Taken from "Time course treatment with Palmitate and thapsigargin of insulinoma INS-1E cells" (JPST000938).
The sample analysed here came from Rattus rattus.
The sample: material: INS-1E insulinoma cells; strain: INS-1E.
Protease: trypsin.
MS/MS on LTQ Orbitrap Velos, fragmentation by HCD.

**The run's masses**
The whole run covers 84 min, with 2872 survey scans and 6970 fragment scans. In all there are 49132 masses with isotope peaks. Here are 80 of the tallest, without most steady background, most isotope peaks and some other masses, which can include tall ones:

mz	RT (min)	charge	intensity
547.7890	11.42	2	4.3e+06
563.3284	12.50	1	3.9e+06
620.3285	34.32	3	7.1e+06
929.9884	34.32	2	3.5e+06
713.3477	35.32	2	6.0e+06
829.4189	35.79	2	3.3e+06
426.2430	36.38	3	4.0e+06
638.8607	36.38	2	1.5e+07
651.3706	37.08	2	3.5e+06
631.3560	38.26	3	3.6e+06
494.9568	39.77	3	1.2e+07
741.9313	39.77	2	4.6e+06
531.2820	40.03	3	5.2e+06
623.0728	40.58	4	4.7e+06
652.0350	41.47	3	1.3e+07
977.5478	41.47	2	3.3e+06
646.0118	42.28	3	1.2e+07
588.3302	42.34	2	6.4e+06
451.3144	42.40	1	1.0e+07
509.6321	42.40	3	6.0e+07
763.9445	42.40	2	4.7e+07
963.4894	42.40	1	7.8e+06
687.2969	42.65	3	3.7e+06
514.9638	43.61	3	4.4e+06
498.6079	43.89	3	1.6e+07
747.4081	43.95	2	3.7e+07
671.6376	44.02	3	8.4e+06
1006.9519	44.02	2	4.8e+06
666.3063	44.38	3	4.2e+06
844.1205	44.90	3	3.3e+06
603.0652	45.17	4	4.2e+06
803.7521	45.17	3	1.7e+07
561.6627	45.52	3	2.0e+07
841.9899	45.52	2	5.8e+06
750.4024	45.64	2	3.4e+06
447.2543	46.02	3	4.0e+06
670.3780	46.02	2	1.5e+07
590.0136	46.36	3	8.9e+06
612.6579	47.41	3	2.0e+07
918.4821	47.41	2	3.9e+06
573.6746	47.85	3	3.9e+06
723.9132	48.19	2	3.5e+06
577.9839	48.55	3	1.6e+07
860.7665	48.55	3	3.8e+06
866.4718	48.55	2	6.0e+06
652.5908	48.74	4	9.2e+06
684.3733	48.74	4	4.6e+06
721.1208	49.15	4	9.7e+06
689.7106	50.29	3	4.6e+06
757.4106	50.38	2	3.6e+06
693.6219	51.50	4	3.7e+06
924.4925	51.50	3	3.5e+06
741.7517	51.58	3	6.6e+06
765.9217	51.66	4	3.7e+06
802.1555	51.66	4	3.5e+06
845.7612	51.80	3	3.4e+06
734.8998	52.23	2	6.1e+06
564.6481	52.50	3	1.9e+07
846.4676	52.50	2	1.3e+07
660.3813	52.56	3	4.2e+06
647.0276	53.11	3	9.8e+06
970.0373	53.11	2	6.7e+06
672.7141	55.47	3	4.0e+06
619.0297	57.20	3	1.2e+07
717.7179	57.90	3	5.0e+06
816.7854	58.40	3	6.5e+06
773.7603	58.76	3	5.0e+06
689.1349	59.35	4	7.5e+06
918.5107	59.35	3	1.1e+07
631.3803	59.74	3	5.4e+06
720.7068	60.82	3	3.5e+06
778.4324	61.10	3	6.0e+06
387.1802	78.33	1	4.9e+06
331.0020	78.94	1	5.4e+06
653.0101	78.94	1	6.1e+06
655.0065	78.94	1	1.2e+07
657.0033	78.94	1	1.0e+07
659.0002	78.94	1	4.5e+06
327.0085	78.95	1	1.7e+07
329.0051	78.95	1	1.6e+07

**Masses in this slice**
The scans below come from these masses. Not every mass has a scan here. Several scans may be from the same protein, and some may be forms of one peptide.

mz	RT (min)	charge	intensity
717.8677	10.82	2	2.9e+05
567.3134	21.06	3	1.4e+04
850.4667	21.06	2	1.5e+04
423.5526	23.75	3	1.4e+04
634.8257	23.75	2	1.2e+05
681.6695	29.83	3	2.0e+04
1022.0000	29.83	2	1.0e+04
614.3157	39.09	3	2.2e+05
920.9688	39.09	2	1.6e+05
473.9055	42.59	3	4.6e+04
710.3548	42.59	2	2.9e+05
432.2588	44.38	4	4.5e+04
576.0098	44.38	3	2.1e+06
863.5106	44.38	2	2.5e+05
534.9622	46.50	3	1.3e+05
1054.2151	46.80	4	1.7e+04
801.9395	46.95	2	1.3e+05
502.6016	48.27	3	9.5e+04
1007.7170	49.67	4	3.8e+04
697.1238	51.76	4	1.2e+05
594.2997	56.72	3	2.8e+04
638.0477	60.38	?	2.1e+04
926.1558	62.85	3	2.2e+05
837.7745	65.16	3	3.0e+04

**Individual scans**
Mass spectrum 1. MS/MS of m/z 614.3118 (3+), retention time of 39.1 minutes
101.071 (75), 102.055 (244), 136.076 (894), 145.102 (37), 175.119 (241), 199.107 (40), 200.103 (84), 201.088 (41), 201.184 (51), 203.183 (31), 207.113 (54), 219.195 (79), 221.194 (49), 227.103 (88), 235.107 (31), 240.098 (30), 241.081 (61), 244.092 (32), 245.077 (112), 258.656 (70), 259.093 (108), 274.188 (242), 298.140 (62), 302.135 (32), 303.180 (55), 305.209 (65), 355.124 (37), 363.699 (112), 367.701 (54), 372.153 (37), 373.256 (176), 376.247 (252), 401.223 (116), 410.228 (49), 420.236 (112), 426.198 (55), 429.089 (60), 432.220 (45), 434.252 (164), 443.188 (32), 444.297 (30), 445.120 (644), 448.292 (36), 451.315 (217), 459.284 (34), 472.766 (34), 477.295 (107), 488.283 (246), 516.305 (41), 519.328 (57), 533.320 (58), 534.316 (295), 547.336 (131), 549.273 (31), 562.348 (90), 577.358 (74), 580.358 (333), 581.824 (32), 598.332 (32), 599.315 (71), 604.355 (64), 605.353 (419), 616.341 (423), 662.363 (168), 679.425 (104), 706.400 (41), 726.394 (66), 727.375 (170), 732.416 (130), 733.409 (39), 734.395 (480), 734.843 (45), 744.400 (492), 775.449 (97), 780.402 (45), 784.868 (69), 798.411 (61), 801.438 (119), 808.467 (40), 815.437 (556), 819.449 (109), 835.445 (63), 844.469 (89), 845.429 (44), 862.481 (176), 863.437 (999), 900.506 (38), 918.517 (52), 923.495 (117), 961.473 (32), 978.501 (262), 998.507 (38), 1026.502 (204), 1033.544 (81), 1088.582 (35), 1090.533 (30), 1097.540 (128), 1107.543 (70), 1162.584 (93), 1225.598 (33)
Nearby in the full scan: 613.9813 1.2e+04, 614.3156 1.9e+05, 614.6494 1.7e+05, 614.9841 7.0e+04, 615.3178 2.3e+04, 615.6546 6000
Peptide: (+304.21)-ATGAEEYAQQDVVR (90%)
From: 2',3'-cyclic-nucleotide 3'-phosphodiesterase (Cnp, P13233, Rattus norvegicus)
What each peak is: y1 at 175.12, y2 at 274.19, y3 at 373.26, y4 at 488.28, y5 at 616.34, y6 at 744.40, y7 at 815.44, y8 at 978.50, y9 at 1107.54, b1 at 376.25, b2 at 477.30, b3 at 534.32, b4 at 605.35, b5 at 734.40, b6 at 863.44, b7 at 1026.50, b8 at 1097.54, b9 at 1225.60, y5-H2O at 598.33, y5-NH3 at 599.32, y6-H2O at 726.39, y6-NH3 at 727.38, y6-H2O++ at 363.70, y7-NH3 at 798.41, y8-NH3 at 961.47, b2-H2O at 459.28, b3-H2O at 516.31, b6-H2O at 845.43, a4 at 577.36, a5 at 706.40, a6 at 835.45, a7 at 998.51, AQ internal at 200.10, AE internal at 201.09, YA-CO internal at 207.11, YA internal at 235.11, EE-H2O internal at 241.08, QD internal at 244.09, EE internal at 259.09, QQD internal at 372.15, AQQD internal at 443.19, immonium Q at 101.07, immonium E at 102.06, immonium Y at 136.08, tag ion at 305.21

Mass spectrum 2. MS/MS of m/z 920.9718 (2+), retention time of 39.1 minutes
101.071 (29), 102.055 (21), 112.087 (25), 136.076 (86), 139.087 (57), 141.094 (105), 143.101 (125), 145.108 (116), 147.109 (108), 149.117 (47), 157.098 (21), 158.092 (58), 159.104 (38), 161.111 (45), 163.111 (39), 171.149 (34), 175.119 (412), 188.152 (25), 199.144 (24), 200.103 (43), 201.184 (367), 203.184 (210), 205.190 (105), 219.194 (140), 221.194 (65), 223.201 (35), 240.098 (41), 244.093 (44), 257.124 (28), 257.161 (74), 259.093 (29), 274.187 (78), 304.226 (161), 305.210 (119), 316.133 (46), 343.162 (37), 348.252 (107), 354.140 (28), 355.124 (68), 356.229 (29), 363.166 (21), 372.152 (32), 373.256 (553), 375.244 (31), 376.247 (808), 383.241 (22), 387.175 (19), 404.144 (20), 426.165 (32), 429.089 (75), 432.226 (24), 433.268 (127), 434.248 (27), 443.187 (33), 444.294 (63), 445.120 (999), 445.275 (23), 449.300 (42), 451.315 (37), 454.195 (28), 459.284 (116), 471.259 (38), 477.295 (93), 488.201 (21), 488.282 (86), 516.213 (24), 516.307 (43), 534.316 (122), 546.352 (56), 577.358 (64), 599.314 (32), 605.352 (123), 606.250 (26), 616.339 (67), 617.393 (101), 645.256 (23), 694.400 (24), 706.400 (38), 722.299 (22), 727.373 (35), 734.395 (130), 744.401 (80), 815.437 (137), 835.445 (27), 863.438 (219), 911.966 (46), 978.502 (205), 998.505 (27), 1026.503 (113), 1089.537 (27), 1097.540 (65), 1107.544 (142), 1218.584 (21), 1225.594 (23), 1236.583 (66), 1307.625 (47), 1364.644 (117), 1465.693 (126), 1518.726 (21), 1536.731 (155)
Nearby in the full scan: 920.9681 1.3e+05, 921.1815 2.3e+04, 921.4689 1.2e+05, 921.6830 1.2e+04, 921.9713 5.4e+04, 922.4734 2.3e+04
The same neutral mass as scan 1, in a different charge state and at about the same time. Recurring here: that scan's y2, y3, y4, y5, y6, y7, y8 and y9.
Peptide: (+304.21)-ATGAEEYAQQDVVR (99%)
From: 2',3'-cyclic-nucleotide 3'-phosphodiesterase (Cnp, P13233, Rattus norvegicus)
What each peak is: y1 at 175.12, y2 at 274.19, y3 at 373.26, y4 at 488.28, y5 at 616.34, y6 at 744.40, y7 at 815.44, y8 at 978.50, y9 at 1107.54, y10 at 1236.58, y11 at 1307.63, y12 at 1364.64, y13 at 1465.69, b1 at 376.25, b2 at 477.30, b3 at 534.32, b4 at 605.35, b5 at 734.40, b6 at 863.44, b7 at 1026.50, b8 at 1097.54, b9 at 1225.59, y1-NH3 at 158.09, y2-NH3 at 257.16, y3-NH3 at 356.23, y4-NH3 at 471.26, y5-NH3 at 599.31, y6-NH3 at 727.37, y9-H2O at 1089.54, y10-H2O at 1218.58, b2-H2O at 459.28, b3-H2O at 516.31, a1 at 348.25, a2 at 449.30, a4 at 577.36, a5 at 706.40, a6 at 835.45, a7 at 998.51, precursor-H2O++ at 911.97, VV-CO internal at 171.15, VV internal at 199.14, AQ internal at 200.10, QD internal at 244.09, QQ internal at 257.12, EE internal at 259.09, QDV internal at 343.16, YAQ internal at 363.17, QQD internal at 372.15, AQQD internal at 443.19, immonium Q at 101.07, immonium E at 102.06, immonium R-NH3 at 112.09, immonium Y at 136.08, tag ion at 305.21

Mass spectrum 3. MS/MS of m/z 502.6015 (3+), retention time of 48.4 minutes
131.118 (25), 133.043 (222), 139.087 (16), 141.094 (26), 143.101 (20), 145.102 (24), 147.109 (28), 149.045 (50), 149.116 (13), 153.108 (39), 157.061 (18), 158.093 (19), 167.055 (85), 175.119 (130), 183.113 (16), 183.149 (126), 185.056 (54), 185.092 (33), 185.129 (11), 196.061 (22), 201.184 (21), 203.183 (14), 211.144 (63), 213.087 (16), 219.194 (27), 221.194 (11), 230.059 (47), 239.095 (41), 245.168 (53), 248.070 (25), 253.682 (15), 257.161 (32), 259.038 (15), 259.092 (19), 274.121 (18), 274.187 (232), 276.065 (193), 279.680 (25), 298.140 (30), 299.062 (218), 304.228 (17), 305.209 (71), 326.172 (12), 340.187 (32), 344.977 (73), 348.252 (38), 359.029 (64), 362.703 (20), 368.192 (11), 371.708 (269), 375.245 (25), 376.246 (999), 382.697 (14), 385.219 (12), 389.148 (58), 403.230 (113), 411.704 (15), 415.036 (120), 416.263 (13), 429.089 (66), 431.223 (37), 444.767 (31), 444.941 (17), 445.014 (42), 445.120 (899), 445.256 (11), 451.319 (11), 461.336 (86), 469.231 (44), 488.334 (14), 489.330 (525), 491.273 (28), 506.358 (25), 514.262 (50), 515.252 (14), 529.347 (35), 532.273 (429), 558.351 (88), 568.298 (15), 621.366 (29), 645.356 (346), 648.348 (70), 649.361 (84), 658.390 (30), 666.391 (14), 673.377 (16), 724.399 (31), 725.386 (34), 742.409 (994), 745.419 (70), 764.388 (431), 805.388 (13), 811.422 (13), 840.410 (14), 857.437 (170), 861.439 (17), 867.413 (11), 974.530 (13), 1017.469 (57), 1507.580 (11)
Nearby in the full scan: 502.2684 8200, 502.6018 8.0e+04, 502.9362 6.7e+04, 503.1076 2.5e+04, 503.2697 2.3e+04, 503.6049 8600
Peptide: (+304.21)-ALC(+57.02)DPLEEVR (99%)
From: Stalled ribosome sensor GCN1 (Gcn1, F1LRI5, Rattus norvegicus)
What each peak is: y1 at 175.12, y2 at 274.19, y3 at 403.23, y4 at 532.27, y5 at 645.36, y6 at 742.41, y6++ at 371.71, y7 at 857.44, y8 at 1017.47, b1 at 376.25, b2 at 489.33, b3 at 649.36, b4 at 764.39, b5 at 861.44, b6 at 974.53, y1-NH3 at 158.09, y2-NH3 at 257.16, y3-H2O at 385.22, y4-H2O at 514.26, y6-H2O at 724.40, y6-NH3 at 725.39, y6-H2O++ at 362.70, y7-NH3 at 840.41, a1 at 348.25, a2 at 461.34, a3 at 621.37, PL-CO internal at 183.15, DP-CO internal at 185.09, PL internal at 211.14, DP internal at 213.09, C(+57.02)D-CO internal at 248.07, EE internal at 259.09, LC(+57.02) internal at 274.12, C(+57.02)D internal at 276.07, DPL internal at 326.17, PLE internal at 340.19, LC(+57.02)D internal at 389.15, PLEE internal at 469.23, PLEEV internal at 568.30, immonium C(cam) at 133.04, tag ion at 305.21

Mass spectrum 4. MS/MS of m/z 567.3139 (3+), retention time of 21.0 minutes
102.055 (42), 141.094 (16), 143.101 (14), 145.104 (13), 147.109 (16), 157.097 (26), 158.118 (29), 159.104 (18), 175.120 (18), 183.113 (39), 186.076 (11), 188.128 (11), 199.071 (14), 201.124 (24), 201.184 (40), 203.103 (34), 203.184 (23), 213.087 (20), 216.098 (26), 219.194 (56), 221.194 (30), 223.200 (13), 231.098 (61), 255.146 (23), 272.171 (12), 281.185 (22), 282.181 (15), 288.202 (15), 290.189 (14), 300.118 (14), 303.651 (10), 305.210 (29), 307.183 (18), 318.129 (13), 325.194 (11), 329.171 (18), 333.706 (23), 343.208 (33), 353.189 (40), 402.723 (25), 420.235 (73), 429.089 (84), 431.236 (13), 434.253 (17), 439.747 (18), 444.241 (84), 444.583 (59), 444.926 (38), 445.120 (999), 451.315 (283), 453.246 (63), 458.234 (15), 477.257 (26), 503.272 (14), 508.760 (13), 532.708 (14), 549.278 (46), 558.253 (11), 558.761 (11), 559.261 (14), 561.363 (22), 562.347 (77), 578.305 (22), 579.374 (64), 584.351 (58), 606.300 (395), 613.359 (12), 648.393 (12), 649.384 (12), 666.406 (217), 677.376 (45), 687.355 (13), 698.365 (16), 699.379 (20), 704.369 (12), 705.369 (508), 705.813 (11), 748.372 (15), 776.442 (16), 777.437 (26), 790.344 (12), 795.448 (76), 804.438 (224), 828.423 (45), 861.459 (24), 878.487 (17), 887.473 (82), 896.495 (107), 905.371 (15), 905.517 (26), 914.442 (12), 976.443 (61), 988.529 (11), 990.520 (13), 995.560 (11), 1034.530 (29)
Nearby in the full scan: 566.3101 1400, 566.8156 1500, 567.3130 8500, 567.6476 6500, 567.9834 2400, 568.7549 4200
Peptide: (+304.21)-DGEVVTESQK(+304.21) (99%)
From: a variant or close relative of Peripherin (Prph, P21807, Rattus norvegicus)
What each peak is: y1 at 451.32, y2 at 579.37, y2++ at 290.19, y3 at 666.41, y3++ at 333.71, y4 at 795.45, y5 at 896.50, y6 at 995.56, b1 at 420.24, b2 at 477.26, b3 at 606.30, b4 at 705.37, b5 at 804.44, b7 at 1034.53, y2-H2O at 561.36, y2-NH3 at 562.35, y3-H2O at 648.39, y3-NH3 at 649.38, y3-NH3++ at 325.19, y4-H2O at 777.44, y5-H2O at 878.49, y5-H2O++ at 439.75, b4-H2O at 687.36, b6-H2O at 887.47, a3 at 578.31, a4 at 677.38, a5 at 776.44, VT-H2O internal at 183.11, VT internal at 201.12, TE-CO internal at 203.10, TE-H2O internal at 213.09, SQ internal at 216.10, TE internal at 231.10, TES-H2O internal at 300.12, TES internal at 318.13, immonium E at 102.06, tag ion at 305.21

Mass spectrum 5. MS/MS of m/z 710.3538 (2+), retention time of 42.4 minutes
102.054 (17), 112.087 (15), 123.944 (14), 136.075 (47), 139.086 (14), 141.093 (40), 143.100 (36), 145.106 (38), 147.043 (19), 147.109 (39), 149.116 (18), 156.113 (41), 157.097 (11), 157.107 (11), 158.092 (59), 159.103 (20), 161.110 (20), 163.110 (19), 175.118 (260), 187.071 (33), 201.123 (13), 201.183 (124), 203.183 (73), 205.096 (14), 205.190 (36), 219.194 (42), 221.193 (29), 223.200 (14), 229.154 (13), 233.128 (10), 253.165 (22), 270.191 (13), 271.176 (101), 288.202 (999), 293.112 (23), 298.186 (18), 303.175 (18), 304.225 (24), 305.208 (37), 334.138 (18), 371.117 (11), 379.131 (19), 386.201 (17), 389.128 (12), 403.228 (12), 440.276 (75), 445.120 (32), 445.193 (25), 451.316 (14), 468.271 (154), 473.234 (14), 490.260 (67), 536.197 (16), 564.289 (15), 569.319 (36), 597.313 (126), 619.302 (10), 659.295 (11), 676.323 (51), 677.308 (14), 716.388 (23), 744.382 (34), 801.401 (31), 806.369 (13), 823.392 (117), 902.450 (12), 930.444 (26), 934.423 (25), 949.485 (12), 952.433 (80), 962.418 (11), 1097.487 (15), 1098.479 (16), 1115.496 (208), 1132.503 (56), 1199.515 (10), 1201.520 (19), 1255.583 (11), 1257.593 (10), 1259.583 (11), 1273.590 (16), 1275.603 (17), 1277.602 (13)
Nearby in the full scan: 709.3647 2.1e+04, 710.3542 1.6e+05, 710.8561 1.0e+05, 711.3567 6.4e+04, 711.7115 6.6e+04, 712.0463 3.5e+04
Peptide: (+304.21)-YEFGESDLR (99%)
From: Cytoplasmic dynein 1 heavy chain 1 (Dync1h1, P38650, Rattus norvegicus)
What each peak is: y1 at 175.12, y2 at 288.20, y3 at 403.23, y4 at 490.26, y5 at 619.30, y6 at 676.32, y7 at 823.39, y8 at 952.43, b1 at 468.27, b2 at 597.31, b3 at 744.38, b4 at 801.40, b5 at 930.44, b7 at 1132.50, y1-H2O at 157.11, y1-NH3 at 158.09, y2-H2O at 270.19, y2-NH3 at 271.18, y3-NH3 at 386.20, y4-NH3 at 473.23, y6-NH3 at 659.30, y7-NH3 at 806.37, y8-H2O at 934.42, a1 at 440.28, a2 at 569.32, a3 at 716.39, a5 at 902.45, GE internal at 187.07, FG internal at 205.10, EFG internal at 334.14, GESD internal at 389.13, ESDL internal at 445.19, immonium E at 102.05, immonium R-NH3 at 112.09, immonium Y at 136.08, tag ion at 305.21

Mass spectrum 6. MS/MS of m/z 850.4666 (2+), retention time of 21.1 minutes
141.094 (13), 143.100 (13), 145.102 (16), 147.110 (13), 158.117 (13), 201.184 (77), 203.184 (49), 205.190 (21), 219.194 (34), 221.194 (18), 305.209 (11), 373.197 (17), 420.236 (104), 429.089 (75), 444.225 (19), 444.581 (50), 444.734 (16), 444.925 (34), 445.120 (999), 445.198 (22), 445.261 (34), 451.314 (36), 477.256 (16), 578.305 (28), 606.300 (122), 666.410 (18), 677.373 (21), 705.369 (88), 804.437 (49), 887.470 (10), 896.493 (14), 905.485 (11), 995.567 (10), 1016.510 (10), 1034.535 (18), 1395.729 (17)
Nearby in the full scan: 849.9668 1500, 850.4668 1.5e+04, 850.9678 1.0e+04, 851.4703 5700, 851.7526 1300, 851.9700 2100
The same neutral mass as scan 4, in a different charge state and at about the same time. Recurring here: that scan's b3, b4, b5, b7, y1, y3, y5 and y6.
Peptide: (+304.21)-DGEVVTESQK(+304.21) (99%)
From: a variant or close relative of Peripherin (Prph, P21807, Rattus norvegicus)
What each peak is: y1 at 451.31, y3 at 666.41, y5 at 896.49, y6 at 995.57, b1 at 420.24, b2 at 477.26, b3 at 606.30, b4 at 705.37, b5 at 804.44, b6 at 905.49, b7 at 1034.54, b6-H2O at 887.47, b7-H2O at 1016.51, a3 at 578.31, a4 at 677.37, tag ion at 305.21

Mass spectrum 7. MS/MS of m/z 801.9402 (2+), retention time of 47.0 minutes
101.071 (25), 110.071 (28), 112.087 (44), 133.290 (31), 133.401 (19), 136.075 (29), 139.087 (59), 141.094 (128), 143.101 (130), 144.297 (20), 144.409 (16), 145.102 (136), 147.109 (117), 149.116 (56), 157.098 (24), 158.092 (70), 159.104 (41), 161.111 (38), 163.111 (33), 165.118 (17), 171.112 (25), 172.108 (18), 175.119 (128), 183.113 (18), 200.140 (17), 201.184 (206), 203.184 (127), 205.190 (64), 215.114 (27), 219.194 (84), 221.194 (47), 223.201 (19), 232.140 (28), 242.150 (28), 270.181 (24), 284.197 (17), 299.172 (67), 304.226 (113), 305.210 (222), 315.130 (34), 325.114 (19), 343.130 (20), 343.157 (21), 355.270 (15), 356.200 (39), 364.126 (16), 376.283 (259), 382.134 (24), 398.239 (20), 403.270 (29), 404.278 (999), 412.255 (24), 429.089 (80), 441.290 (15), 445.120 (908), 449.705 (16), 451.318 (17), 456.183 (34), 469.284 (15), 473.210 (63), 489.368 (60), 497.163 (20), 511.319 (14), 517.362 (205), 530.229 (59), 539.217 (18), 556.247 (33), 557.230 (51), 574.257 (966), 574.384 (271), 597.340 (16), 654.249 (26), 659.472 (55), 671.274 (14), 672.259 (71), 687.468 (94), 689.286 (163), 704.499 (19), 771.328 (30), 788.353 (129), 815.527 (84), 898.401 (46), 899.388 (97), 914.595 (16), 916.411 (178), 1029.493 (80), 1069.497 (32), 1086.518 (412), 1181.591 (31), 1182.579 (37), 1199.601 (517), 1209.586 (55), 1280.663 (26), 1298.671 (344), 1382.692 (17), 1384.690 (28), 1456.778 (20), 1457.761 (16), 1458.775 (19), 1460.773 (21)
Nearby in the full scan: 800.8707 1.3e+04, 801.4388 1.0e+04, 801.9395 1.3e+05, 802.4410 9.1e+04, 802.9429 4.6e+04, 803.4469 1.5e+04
Peptide: (+304.21)-VLGIQVDTD(-18.01)GSGR (45%); (+304.21)-VLGIQVDTDGS(-18.01)GR (40%); anything else (15%)
From: DNA replication licensing factor MCM5 (Mcm5, A0ABK0M285, Rattus norvegicus)
What each peak is, taking the likeliest candidate: y1 at 175.12, y2 at 232.14, y5 at 473.21, y6 at 574.26, y7 at 689.29, y8 at 788.35, y9 at 916.41, y10 at 1029.49, y11 at 1086.52, y12 at 1199.60, b1 at 404.28, b2 at 517.36, b3 at 574.38, b4 at 687.47, b5 at 815.53, b6 at 914.60, y1-NH3 at 158.09, y2-NH3 at 215.11, y5-NH3 at 456.18, y6-H2O at 556.25, y6-NH3 at 557.23, y7-H2O at 671.27, y7-NH3 at 672.26, y8-NH3 at 771.33, y9-H2O at 898.40, y9-NH3 at 899.39, y9-H2O++ at 449.71, y11-NH3 at 1069.50, y12-H2O at 1181.59, y12-NH3 at 1182.58, a1 at 376.28, a2 at 489.37, a4 at 659.47, LG internal at 171.11, IQ internal at 242.15, LGI internal at 284.20, GIQ internal at 299.17, TD(-18.01)GS internal at 343.13, QVD internal at 343.16, GIQV internal at 398.24, LGIQ internal at 412.26, immonium Q at 101.07, immonium R-NH3 at 112.09, tag ion at 305.21

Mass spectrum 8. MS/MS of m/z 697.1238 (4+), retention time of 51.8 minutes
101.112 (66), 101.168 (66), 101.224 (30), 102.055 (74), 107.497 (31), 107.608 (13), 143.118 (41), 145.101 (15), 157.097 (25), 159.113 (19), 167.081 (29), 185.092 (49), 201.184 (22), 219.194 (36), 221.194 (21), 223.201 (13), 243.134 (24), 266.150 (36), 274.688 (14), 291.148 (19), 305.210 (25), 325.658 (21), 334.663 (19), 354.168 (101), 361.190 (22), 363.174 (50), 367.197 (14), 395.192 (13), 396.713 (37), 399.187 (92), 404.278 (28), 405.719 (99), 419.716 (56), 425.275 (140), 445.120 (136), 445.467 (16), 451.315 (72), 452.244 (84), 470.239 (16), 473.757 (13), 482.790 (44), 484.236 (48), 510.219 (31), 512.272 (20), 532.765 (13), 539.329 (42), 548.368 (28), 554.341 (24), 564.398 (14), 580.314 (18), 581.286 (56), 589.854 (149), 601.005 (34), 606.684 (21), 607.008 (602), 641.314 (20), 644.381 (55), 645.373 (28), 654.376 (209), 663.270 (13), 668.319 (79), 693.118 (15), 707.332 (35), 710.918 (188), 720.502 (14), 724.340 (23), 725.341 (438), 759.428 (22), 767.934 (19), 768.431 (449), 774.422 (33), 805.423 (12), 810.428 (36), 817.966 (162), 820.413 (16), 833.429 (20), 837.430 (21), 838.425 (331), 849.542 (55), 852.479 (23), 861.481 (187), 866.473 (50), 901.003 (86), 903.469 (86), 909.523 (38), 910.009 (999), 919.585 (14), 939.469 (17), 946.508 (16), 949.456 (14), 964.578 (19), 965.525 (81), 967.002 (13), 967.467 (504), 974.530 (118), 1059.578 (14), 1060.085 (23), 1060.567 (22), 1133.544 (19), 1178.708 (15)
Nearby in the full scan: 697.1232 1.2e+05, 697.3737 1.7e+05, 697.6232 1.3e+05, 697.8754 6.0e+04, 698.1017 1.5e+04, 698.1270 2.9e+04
Peptide: (+304.21)-M(+15.99)ESGIEPSVDLETLDERIK(+304.21) (99%)
From: BWK-1 (Gid8, A0A8I6AEK9, Rattus norvegicus)
What each peak is: y1 at 451.32, y2 at 564.40, y3 at 720.50, y4 at 849.54, y4++ at 425.28, y5 at 964.58, y5++ at 482.79, y6++ at 539.33, y7 at 1178.71, y7++ at 589.85, y8++ at 654.38, y9++ at 710.92, y10++ at 768.43, y11++ at 817.97, y12++ at 861.48, y13++ at 910.01, y13+++ at 607.01, y14++ at 974.53, y16++ at 1059.58, b1 at 452.24, b2 at 581.29, b3 at 668.32, b4 at 725.34, b5 at 838.43, b6 at 967.47, y8-H2O++ at 645.37, y10-H2O++ at 759.43, y12-H2O++ at 852.48, y13-H2O++ at 901.00, y14-H2O++ at 965.53, b4-H2O at 707.33, b5-CH4SO at 774.42, b5-H2O at 820.41, b6-CH4SO at 903.47, b6-H2O at 949.46, b8-H2O at 1133.54, a5 at 810.43, a6 at 939.47, PS-CO internal at 157.10, PS-H2O internal at 167.08, PS internal at 185.09, IE internal at 243.13, PSVD internal at 399.19, PSVDL internal at 512.27, PSVDLE internal at 641.31, immonium E at 102.06, tag ion at 305.21, y16++ iso1 at 1060.09

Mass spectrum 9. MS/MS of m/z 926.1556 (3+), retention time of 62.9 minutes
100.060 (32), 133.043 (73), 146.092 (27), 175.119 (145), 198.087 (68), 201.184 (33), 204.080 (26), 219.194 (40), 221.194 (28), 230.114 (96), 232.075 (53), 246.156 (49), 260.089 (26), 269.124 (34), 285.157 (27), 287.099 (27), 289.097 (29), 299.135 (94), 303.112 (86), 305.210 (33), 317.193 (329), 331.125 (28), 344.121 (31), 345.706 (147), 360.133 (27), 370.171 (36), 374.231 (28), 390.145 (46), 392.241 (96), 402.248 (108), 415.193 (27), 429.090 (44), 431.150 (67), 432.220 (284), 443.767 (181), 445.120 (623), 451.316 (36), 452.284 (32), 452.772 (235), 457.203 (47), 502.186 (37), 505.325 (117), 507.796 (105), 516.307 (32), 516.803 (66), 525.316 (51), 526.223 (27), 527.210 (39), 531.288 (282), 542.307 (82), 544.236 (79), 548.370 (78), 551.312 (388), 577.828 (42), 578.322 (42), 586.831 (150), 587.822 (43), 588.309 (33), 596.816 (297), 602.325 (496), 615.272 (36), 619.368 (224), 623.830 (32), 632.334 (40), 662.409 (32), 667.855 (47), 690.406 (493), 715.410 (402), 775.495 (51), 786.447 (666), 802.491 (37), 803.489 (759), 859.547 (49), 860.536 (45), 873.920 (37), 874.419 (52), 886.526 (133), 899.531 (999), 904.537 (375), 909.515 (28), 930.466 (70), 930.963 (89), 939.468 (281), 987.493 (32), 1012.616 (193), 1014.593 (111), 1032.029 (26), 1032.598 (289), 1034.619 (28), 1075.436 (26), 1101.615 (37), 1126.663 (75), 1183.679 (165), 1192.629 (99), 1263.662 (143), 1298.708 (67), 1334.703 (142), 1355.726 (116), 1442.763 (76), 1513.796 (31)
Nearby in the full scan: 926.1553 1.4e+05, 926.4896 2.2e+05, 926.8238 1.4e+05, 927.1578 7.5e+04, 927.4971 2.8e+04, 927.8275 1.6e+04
Peptide: (+304.21)-SLNALTQC(+57.02)AASGDGNILALAVDAAR (99%)
From: Methylmalonyl-CoA mutase, mitochondrial (Mmut, D3ZKG1, Rattus norvegicus)
What each peak is: y1 at 175.12, y2 at 246.16, y3 at 317.19, y4 at 432.22, y5 at 531.29, y6 at 602.33, y7 at 715.41, y8 at 786.45, y9 at 899.53, y10 at 1012.62, y11 at 1126.66, y12 at 1183.68, y13 at 1298.71, y14 at 1355.73, y15 at 1442.76, y16 at 1513.80, y20++ at 987.49, b1 at 392.24, b2 at 505.33, b3 at 619.37, b4 at 690.41, b5 at 803.49, b6 at 904.54, b7 at 1032.60, b8 at 1192.63, b9 at 1263.66, b10 at 1334.70, y4-NH3 at 415.19, b6-H2O at 886.53, b7-H2O at 1014.59, a4 at 662.41, a5 at 775.50, C(+57.02)A-CO internal at 204.08, TQ internal at 230.11, C(+57.02)A internal at 232.08, SGD internal at 260.09, GNI internal at 285.16, DGN internal at 287.10, QC(+57.02) internal at 289.10, C(+57.02)AA internal at 303.11, ASGD internal at 331.13, GDGN internal at 344.12, QC(+57.02)A internal at 360.13, TQC(+57.02) internal at 390.15, immonium C(cam) at 133.04, tag ion at 305.21

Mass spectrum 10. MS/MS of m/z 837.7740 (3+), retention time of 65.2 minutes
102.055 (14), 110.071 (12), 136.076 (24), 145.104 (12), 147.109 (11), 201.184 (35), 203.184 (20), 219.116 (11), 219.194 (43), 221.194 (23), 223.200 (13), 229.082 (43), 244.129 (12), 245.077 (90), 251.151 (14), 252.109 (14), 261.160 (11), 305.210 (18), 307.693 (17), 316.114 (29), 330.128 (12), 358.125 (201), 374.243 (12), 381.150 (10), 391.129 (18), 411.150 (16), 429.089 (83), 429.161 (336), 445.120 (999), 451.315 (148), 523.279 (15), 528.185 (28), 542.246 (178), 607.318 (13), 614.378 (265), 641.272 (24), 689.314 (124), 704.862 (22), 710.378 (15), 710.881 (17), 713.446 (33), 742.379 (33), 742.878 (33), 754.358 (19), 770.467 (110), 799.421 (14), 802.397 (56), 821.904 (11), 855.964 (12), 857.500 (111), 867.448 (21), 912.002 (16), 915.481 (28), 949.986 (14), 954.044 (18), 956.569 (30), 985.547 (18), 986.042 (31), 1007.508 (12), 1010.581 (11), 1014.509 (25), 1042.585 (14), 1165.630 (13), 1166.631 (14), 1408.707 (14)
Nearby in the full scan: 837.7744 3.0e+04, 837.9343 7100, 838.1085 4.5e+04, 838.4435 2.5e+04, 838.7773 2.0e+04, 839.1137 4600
Peptide: (+42.01)-ADEALFLLLHNEM(+15.99)VSGVYK(+304.21) (99%)
From: Trafficking protein particle complex subunit 6B (Trappc6b, D3ZES2, Rattus norvegicus)
What each peak is: y1 at 451.32, y2 at 614.38, y2++ at 307.69, y3 at 713.45, y4 at 770.47, y5 at 857.50, y6 at 956.57, y10++ at 742.38, y13++ at 912.00, y14++ at 985.55, b2 at 229.08, b3 at 358.13, b4 at 429.16, b5 at 542.25, b6 at 689.31, b7 at 802.40, b8 at 915.48, b10 at 1165.63, b12 at 1408.71, b12++ at 704.86, y10-CH4SO++ at 710.38, b4-H2O at 411.15, a3 at 330.13, VSG internal at 244.13, DE internal at 245.08, LH internal at 251.15, HN internal at 252.11, LF internal at 261.16, DEA internal at 316.11, LFL internal at 374.24, HNE internal at 381.15, NEM(+15.99) internal at 391.13, HNEM(+15.99) internal at 528.19, immonium E at 102.06, immonium H at 110.07, immonium Y at 136.08, tag ion at 305.21, y10-CH4SO++ iso1 at 710.88, y10++ iso1 at 742.88, y14++ iso1 at 986.04, b10 iso1 at 1166.63

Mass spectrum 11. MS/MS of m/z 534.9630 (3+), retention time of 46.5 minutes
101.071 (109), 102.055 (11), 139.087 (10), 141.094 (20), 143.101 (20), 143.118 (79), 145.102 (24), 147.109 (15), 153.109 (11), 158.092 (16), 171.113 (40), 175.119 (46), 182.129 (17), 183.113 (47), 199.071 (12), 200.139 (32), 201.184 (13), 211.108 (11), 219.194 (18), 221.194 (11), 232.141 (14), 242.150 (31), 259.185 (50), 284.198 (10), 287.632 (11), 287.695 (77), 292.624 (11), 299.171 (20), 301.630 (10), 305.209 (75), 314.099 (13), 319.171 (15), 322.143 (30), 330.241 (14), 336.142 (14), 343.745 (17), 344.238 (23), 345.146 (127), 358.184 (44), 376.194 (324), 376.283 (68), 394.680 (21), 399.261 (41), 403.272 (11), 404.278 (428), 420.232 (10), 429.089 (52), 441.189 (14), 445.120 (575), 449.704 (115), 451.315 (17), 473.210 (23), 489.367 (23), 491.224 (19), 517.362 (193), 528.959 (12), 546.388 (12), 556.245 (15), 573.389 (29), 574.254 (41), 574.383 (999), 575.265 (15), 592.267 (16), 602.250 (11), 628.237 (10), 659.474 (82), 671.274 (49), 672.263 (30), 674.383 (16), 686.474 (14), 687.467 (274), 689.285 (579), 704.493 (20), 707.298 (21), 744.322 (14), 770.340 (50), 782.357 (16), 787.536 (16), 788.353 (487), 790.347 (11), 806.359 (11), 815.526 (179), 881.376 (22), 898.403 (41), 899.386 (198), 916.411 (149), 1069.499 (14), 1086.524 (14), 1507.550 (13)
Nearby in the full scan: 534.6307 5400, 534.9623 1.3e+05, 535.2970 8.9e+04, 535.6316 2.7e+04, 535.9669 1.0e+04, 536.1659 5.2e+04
Peptide: not identified

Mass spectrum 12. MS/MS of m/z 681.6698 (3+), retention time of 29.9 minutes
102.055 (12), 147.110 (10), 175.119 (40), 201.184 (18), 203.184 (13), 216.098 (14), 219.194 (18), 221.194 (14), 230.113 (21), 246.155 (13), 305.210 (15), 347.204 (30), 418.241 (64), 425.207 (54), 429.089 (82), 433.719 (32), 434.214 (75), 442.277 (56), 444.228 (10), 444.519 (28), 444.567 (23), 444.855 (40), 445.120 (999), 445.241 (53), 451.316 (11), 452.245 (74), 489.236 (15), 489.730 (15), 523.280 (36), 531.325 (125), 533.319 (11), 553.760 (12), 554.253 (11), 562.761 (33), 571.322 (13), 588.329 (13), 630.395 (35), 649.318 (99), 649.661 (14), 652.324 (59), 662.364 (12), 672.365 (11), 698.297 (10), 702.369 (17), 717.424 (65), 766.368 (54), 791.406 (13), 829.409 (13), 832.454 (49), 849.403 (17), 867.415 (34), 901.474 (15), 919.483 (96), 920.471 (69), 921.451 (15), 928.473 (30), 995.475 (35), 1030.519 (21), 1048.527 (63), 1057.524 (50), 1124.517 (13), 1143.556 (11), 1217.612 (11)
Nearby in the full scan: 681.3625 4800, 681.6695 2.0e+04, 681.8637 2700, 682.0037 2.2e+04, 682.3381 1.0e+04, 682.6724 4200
Peptide: (+304.21)-M(+15.99)AENTQESDSVIATAR (99%)
From: Protein FAM13B (Fam13b, A0A8I5ZRM9, Rattus norvegicus)
What each peak is: y1 at 175.12, y2 at 246.16, y3 at 347.20, y4 at 418.24, y5 at 531.33, y6 at 630.40, y7 at 717.42, y8 at 832.45, y9 at 919.48, y10 at 1048.53, b1 at 452.25, b2 at 523.28, b3 at 652.32, b4 at 766.37, b5 at 867.42, b6 at 995.48, b7 at 1124.52, y9-H2O at 901.47, y10-H2O at 1030.52, b3-CH4SO at 588.33, b4-CH4SO at 702.37, b5-H2O at 849.40, immonium E at 102.06, tag ion at 305.21

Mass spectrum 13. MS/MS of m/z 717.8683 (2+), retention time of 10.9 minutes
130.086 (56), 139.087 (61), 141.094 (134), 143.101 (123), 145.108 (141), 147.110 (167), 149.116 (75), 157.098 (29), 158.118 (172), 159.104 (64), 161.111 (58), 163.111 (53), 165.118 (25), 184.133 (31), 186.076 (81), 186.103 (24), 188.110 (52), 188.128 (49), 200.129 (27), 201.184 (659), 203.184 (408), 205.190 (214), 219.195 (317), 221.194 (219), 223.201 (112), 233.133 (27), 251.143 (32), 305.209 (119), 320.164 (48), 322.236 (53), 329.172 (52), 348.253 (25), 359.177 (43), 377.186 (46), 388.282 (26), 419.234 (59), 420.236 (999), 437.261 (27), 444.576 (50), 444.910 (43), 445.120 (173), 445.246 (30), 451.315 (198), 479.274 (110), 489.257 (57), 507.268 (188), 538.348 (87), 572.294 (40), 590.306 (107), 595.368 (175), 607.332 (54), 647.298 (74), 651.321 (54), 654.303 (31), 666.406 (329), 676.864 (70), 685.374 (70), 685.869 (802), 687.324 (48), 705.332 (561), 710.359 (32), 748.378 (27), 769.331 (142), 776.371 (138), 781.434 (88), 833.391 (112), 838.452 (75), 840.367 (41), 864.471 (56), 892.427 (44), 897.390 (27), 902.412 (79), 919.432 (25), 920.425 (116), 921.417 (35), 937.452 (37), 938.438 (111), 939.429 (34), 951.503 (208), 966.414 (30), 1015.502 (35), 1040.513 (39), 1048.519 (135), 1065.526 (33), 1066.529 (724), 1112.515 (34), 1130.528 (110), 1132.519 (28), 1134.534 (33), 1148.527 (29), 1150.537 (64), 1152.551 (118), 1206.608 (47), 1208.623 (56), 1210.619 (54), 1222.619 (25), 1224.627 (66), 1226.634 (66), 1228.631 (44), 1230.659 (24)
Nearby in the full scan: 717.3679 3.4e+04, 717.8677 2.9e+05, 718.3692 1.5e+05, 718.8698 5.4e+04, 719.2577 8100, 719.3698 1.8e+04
Peptide: (+304.21)-DSM(+15.99)DAGSK(+304.21) (99%)
From: Protein FAM136A (Fam136a, B0BN94, Rattus norvegicus)
What each peak is: y1 at 451.32, y2 at 538.35, y3 at 595.37, y4 at 666.41, y5 at 781.43, y7 at 1015.50, b1 at 420.24, b2 at 507.27, b3 at 654.30, b4 at 769.33, b5 at 840.37, b6 at 897.39, y6-CH4SO at 864.47, y7-CH4SO at 951.50, b2-H2O at 489.26, b3-CH4SO at 590.31, b4-CH4SO at 705.33, b5-CH4SO at 776.37, b6-CH4SO at 833.39, b7-CH4SO at 920.43, b7-H2O at 966.41, a2 at 479.27, precursor-CH4SO++ at 685.87, tag ion at 305.21, b7-CH4SO iso1 at 921.42

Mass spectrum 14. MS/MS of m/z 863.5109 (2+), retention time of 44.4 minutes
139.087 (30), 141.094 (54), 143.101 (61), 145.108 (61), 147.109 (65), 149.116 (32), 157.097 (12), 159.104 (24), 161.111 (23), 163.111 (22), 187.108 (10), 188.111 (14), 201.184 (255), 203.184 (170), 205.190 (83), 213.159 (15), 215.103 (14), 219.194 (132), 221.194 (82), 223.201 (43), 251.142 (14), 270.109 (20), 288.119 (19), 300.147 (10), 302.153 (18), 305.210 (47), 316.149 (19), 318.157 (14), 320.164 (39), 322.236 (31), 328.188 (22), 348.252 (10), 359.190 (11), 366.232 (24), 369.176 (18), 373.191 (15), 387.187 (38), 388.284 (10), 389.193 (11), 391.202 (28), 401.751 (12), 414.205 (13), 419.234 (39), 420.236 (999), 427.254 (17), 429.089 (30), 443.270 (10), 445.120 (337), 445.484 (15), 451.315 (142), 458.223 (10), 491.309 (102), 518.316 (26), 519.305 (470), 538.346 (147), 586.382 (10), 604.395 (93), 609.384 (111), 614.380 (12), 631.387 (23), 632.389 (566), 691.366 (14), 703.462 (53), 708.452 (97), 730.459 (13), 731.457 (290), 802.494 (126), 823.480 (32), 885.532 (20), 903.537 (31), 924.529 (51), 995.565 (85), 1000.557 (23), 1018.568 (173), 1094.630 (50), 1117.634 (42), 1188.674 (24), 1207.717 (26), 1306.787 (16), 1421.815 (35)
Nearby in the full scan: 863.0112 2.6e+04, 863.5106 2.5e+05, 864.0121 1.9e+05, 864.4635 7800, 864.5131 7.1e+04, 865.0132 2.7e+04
Peptide: (+304.21)-DVLVATDVASK(+304.21) (99%)
From: Probable ATP-dependent RNA helicase DDX41 (Ddx41, A6KAR2, Rattus norvegicus)
What each peak is: y1 at 451.32, y2 at 538.35, y3 at 609.38, y4 at 708.45, y5 at 823.48, y6 at 924.53, y7 at 995.57, y8 at 1094.63, y9 at 1207.72, y10 at 1306.79, b1 at 420.24, b2 at 519.31, b3 at 632.39, b4 at 731.46, b5 at 802.49, b6 at 903.54, b7 at 1018.57, b8 at 1117.63, b9 at 1188.67, b3-H2O at 614.38, b6-H2O at 885.53, b7-H2O at 1000.56, a2 at 491.31, a3 at 604.40, a4 at 703.46, DV-CO internal at 187.11, VL internal at 213.16, DV internal at 215.10, ATD-H2O internal at 270.11, ATD internal at 288.12, TDV internal at 316.15, VATD internal at 387.19, tag ion at 305.21

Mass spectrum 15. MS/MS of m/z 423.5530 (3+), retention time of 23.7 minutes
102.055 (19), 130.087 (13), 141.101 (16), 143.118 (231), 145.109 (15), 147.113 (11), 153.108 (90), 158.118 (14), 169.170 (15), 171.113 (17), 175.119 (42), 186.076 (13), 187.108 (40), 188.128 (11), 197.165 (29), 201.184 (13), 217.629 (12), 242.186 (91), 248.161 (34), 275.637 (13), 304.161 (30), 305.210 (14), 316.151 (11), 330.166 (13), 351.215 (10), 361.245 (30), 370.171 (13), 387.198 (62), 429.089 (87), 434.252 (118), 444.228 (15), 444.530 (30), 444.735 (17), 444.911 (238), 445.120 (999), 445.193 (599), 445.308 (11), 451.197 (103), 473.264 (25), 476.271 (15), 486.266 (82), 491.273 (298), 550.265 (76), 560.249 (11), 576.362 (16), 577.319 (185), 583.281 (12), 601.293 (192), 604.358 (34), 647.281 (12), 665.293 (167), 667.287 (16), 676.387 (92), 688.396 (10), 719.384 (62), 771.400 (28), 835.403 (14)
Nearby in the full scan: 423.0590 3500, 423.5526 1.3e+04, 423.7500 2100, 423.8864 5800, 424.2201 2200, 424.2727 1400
Peptide: (+304.21)-EGLDVM(+15.99)ER (99%)
From: E3 ubiquitin-protein ligase MARCHF5 (Marchf5, B0BNF6, Rattus norvegicus)
What each peak is: y1 at 175.12, y2 at 304.16, y3 at 451.20, y4 at 550.27, y4++ at 275.64, y5 at 665.29, y7 at 835.40, b1 at 434.25, b2 at 491.27, b3 at 604.36, b4 at 719.38, y3-CH4SO at 387.20, y4-CH4SO at 486.27, y5-CH4SO at 601.29, y5-H2O at 647.28, y7-CH4SO at 771.40, b2-H2O at 473.26, a3 at 576.36, immonium E at 102.06, tag ion at 305.21

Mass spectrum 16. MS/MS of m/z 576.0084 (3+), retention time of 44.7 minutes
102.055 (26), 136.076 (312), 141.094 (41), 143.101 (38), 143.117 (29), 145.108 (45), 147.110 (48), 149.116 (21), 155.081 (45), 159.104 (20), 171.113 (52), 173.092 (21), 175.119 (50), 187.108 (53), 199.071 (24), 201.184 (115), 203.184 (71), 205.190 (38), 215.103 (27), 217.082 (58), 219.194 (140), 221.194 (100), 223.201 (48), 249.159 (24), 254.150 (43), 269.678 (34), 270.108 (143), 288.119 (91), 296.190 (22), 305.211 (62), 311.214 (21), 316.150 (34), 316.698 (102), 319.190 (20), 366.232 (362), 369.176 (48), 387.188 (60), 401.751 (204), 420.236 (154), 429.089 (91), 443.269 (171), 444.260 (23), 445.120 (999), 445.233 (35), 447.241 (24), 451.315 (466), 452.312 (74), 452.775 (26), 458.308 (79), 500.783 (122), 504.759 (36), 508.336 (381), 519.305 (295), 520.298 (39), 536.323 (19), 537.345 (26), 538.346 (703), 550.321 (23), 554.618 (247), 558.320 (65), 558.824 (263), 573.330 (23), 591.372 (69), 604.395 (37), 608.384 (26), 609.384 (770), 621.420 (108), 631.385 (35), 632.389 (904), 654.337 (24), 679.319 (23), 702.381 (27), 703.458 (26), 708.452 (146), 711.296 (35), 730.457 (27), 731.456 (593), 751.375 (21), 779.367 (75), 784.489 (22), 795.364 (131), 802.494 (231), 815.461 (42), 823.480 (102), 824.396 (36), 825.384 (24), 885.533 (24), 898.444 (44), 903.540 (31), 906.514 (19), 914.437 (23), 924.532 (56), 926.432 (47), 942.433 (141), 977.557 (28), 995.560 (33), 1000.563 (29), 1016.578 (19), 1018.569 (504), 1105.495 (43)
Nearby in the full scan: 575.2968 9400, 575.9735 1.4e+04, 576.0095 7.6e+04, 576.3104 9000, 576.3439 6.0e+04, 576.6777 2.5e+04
The same neutral mass as scan 14, in a different charge state and at about the same time. Recurring here: that scan's b7, y1, y2, y3, y4, y5, y6 and y7.
Peptide: (+304.21)-DVLVATDVASK(+304.21) (99%)
From: Probable ATP-dependent RNA helicase DDX41 (Ddx41, A6KAR2, Rattus norvegicus)
What each peak is: y1 at 451.32, y2 at 538.35, y2++ at 269.68, y3 at 609.38, y4 at 708.45, y5 at 823.48, y6 at 924.53, y7 at 995.56, b1 at 420.24, b2 at 519.31, b3 at 632.39, b4 at 731.46, b5 at 802.49, b6 at 903.54, b7 at 1018.57, y3-H2O at 591.37, y3-H2O++ at 296.19, y6-H2O at 906.51, y7-H2O at 977.56, b5-H2O at 784.49, b6-H2O at 885.53, b7-H2O at 1000.56, a3 at 604.40, a4 at 703.46, VA-CO internal at 143.12, AT-H2O internal at 155.08, VA internal at 171.11, AT internal at 173.09, DV-CO internal at 187.11, TD-H2O internal at 199.07, DV internal at 215.10, TD internal at 217.08, ATD-H2O internal at 270.11, ATD internal at 288.12, TDV internal at 316.15, VATD internal at 387.19, tag ion at 305.21, y1 iso1 at 452.31

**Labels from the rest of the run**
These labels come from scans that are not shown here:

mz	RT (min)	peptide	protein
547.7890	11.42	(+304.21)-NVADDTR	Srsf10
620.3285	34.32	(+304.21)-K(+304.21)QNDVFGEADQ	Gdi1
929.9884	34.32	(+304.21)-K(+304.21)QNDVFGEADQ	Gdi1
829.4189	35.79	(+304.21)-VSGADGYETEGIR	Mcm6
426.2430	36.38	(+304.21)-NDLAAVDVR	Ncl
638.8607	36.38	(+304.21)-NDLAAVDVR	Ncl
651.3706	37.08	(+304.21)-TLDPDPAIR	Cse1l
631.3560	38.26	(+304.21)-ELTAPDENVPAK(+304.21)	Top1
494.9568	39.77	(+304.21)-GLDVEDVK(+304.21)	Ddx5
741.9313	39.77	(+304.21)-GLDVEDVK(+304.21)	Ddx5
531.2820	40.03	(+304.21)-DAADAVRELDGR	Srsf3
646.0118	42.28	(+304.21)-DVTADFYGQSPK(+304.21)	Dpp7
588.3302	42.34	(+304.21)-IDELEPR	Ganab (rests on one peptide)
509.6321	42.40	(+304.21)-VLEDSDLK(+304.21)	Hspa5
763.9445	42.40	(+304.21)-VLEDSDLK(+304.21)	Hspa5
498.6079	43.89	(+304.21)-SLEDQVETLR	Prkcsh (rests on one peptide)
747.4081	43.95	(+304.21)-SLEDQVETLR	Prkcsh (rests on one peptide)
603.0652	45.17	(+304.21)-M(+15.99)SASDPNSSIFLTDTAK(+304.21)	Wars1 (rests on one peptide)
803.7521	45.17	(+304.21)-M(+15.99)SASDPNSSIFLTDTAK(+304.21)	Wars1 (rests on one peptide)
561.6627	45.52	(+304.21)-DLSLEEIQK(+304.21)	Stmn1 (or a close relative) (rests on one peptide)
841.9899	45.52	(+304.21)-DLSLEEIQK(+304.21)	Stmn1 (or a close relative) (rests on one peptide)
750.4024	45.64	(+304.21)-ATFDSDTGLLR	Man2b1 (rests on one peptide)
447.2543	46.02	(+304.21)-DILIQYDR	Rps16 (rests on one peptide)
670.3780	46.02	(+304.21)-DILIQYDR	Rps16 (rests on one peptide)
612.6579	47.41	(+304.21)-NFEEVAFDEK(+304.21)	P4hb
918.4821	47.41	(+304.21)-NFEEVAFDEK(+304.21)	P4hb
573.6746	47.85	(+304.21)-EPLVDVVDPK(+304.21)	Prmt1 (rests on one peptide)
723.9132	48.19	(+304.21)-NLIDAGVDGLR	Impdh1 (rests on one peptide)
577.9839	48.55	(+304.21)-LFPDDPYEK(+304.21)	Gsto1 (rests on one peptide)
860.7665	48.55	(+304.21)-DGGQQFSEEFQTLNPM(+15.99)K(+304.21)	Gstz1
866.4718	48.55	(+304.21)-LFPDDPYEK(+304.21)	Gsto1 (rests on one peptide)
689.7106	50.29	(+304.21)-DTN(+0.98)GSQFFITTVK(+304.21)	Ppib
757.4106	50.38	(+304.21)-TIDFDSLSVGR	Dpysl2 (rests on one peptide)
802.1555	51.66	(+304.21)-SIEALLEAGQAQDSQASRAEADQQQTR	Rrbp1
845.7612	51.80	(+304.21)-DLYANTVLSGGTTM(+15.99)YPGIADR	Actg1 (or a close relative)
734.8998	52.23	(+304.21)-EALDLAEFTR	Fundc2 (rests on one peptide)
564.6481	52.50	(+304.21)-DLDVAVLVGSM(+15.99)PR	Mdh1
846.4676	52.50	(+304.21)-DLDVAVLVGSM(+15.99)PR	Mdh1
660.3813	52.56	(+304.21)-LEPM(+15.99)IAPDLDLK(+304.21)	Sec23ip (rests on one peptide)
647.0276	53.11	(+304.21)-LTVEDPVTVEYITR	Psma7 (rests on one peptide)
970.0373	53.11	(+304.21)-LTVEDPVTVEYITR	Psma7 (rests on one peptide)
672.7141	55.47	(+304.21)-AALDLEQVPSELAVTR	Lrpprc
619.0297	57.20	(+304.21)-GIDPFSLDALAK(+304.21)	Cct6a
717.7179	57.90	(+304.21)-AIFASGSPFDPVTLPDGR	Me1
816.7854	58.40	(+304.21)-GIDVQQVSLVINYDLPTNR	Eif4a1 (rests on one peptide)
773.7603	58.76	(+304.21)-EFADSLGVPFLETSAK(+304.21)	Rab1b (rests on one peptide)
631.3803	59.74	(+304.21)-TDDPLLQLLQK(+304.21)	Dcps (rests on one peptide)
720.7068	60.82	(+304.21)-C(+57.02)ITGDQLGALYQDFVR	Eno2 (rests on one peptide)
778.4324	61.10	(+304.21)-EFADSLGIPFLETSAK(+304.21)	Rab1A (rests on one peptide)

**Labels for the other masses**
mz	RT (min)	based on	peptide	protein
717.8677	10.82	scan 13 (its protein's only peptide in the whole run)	(+304.21)-DSM(+15.99)DAGSK(+304.21)	Fam136a (rests on one peptide)
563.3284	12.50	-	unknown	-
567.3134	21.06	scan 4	(+304.21)-DGEVVTESQK(+304.21)	a variant or close relative of Prph
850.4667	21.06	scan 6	(+304.21)-DGEVVTESQK(+304.21)	a variant or close relative of Prph
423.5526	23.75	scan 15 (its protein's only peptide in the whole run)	(+304.21)-EGLDVM(+15.99)ER	Marchf5 (rests on one peptide)
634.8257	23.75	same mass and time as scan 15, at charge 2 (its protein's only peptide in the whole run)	(+304.21)-EGLDVM(+15.99)ER	Marchf5 (rests on one peptide)
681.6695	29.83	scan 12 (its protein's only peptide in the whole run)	(+304.21)-M(+15.99)AENTQESDSVIATAR	Fam13b (rests on one peptide)
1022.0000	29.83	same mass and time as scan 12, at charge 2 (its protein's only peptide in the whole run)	(+304.21)-M(+15.99)AENTQESDSVIATAR	Fam13b (rests on one peptide)
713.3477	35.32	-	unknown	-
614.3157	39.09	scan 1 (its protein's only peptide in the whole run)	(+304.21)-ATGAEEYAQQDVVR	Cnp (rests on one peptide)
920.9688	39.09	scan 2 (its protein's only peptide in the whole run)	(+304.21)-ATGAEEYAQQDVVR	Cnp (rests on one peptide)
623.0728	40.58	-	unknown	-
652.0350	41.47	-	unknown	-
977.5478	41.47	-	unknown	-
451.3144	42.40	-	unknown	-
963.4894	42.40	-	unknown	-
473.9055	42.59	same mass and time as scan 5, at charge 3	(+304.21)-YEFGESDLR	Dync1h1
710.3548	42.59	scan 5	(+304.21)-YEFGESDLR	Dync1h1
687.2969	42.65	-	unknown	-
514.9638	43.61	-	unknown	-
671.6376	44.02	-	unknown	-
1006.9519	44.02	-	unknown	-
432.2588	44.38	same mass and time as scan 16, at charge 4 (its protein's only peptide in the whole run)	(+304.21)-DVLVATDVASK(+304.21)	Ddx41 (rests on one peptide)
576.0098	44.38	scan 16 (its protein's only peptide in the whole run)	(+304.21)-DVLVATDVASK(+304.21)	Ddx41 (rests on one peptide)
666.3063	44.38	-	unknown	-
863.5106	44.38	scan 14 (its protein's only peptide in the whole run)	(+304.21)-DVLVATDVASK(+304.21)	Ddx41 (rests on one peptide)
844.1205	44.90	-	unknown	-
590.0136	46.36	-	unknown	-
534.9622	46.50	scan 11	unknown	-
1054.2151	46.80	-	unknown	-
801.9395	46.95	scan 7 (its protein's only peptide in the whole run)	(+304.21)-VLGIQVDTD(-18.01)GSGR (site uncertain)	Mcm5 (rests on one peptide)
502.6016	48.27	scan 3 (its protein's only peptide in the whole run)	(+304.21)-ALC(+57.02)DPLEEVR	Gcn1 (rests on one peptide)
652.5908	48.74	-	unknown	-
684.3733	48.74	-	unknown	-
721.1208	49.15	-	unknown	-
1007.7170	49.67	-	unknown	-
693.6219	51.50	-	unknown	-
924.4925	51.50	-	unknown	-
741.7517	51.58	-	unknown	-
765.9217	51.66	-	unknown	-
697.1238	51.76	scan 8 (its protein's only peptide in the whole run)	(+304.21)-M(+15.99)ESGIEPSVDLETLDERIK(+304.21)	Gid8 (rests on one peptide)
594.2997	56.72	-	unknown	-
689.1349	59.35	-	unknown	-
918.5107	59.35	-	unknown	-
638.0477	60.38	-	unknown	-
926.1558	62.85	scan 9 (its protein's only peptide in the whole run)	(+304.21)-SLNALTQC(+57.02)AASGDGNILALAVDAAR	Mmut (rests on one peptide)
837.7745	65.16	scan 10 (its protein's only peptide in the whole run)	(+42.01)-ADEALFLLLHNEM(+15.99)VSGVYK(+304.21)	Trappc6b (rests on one peptide)
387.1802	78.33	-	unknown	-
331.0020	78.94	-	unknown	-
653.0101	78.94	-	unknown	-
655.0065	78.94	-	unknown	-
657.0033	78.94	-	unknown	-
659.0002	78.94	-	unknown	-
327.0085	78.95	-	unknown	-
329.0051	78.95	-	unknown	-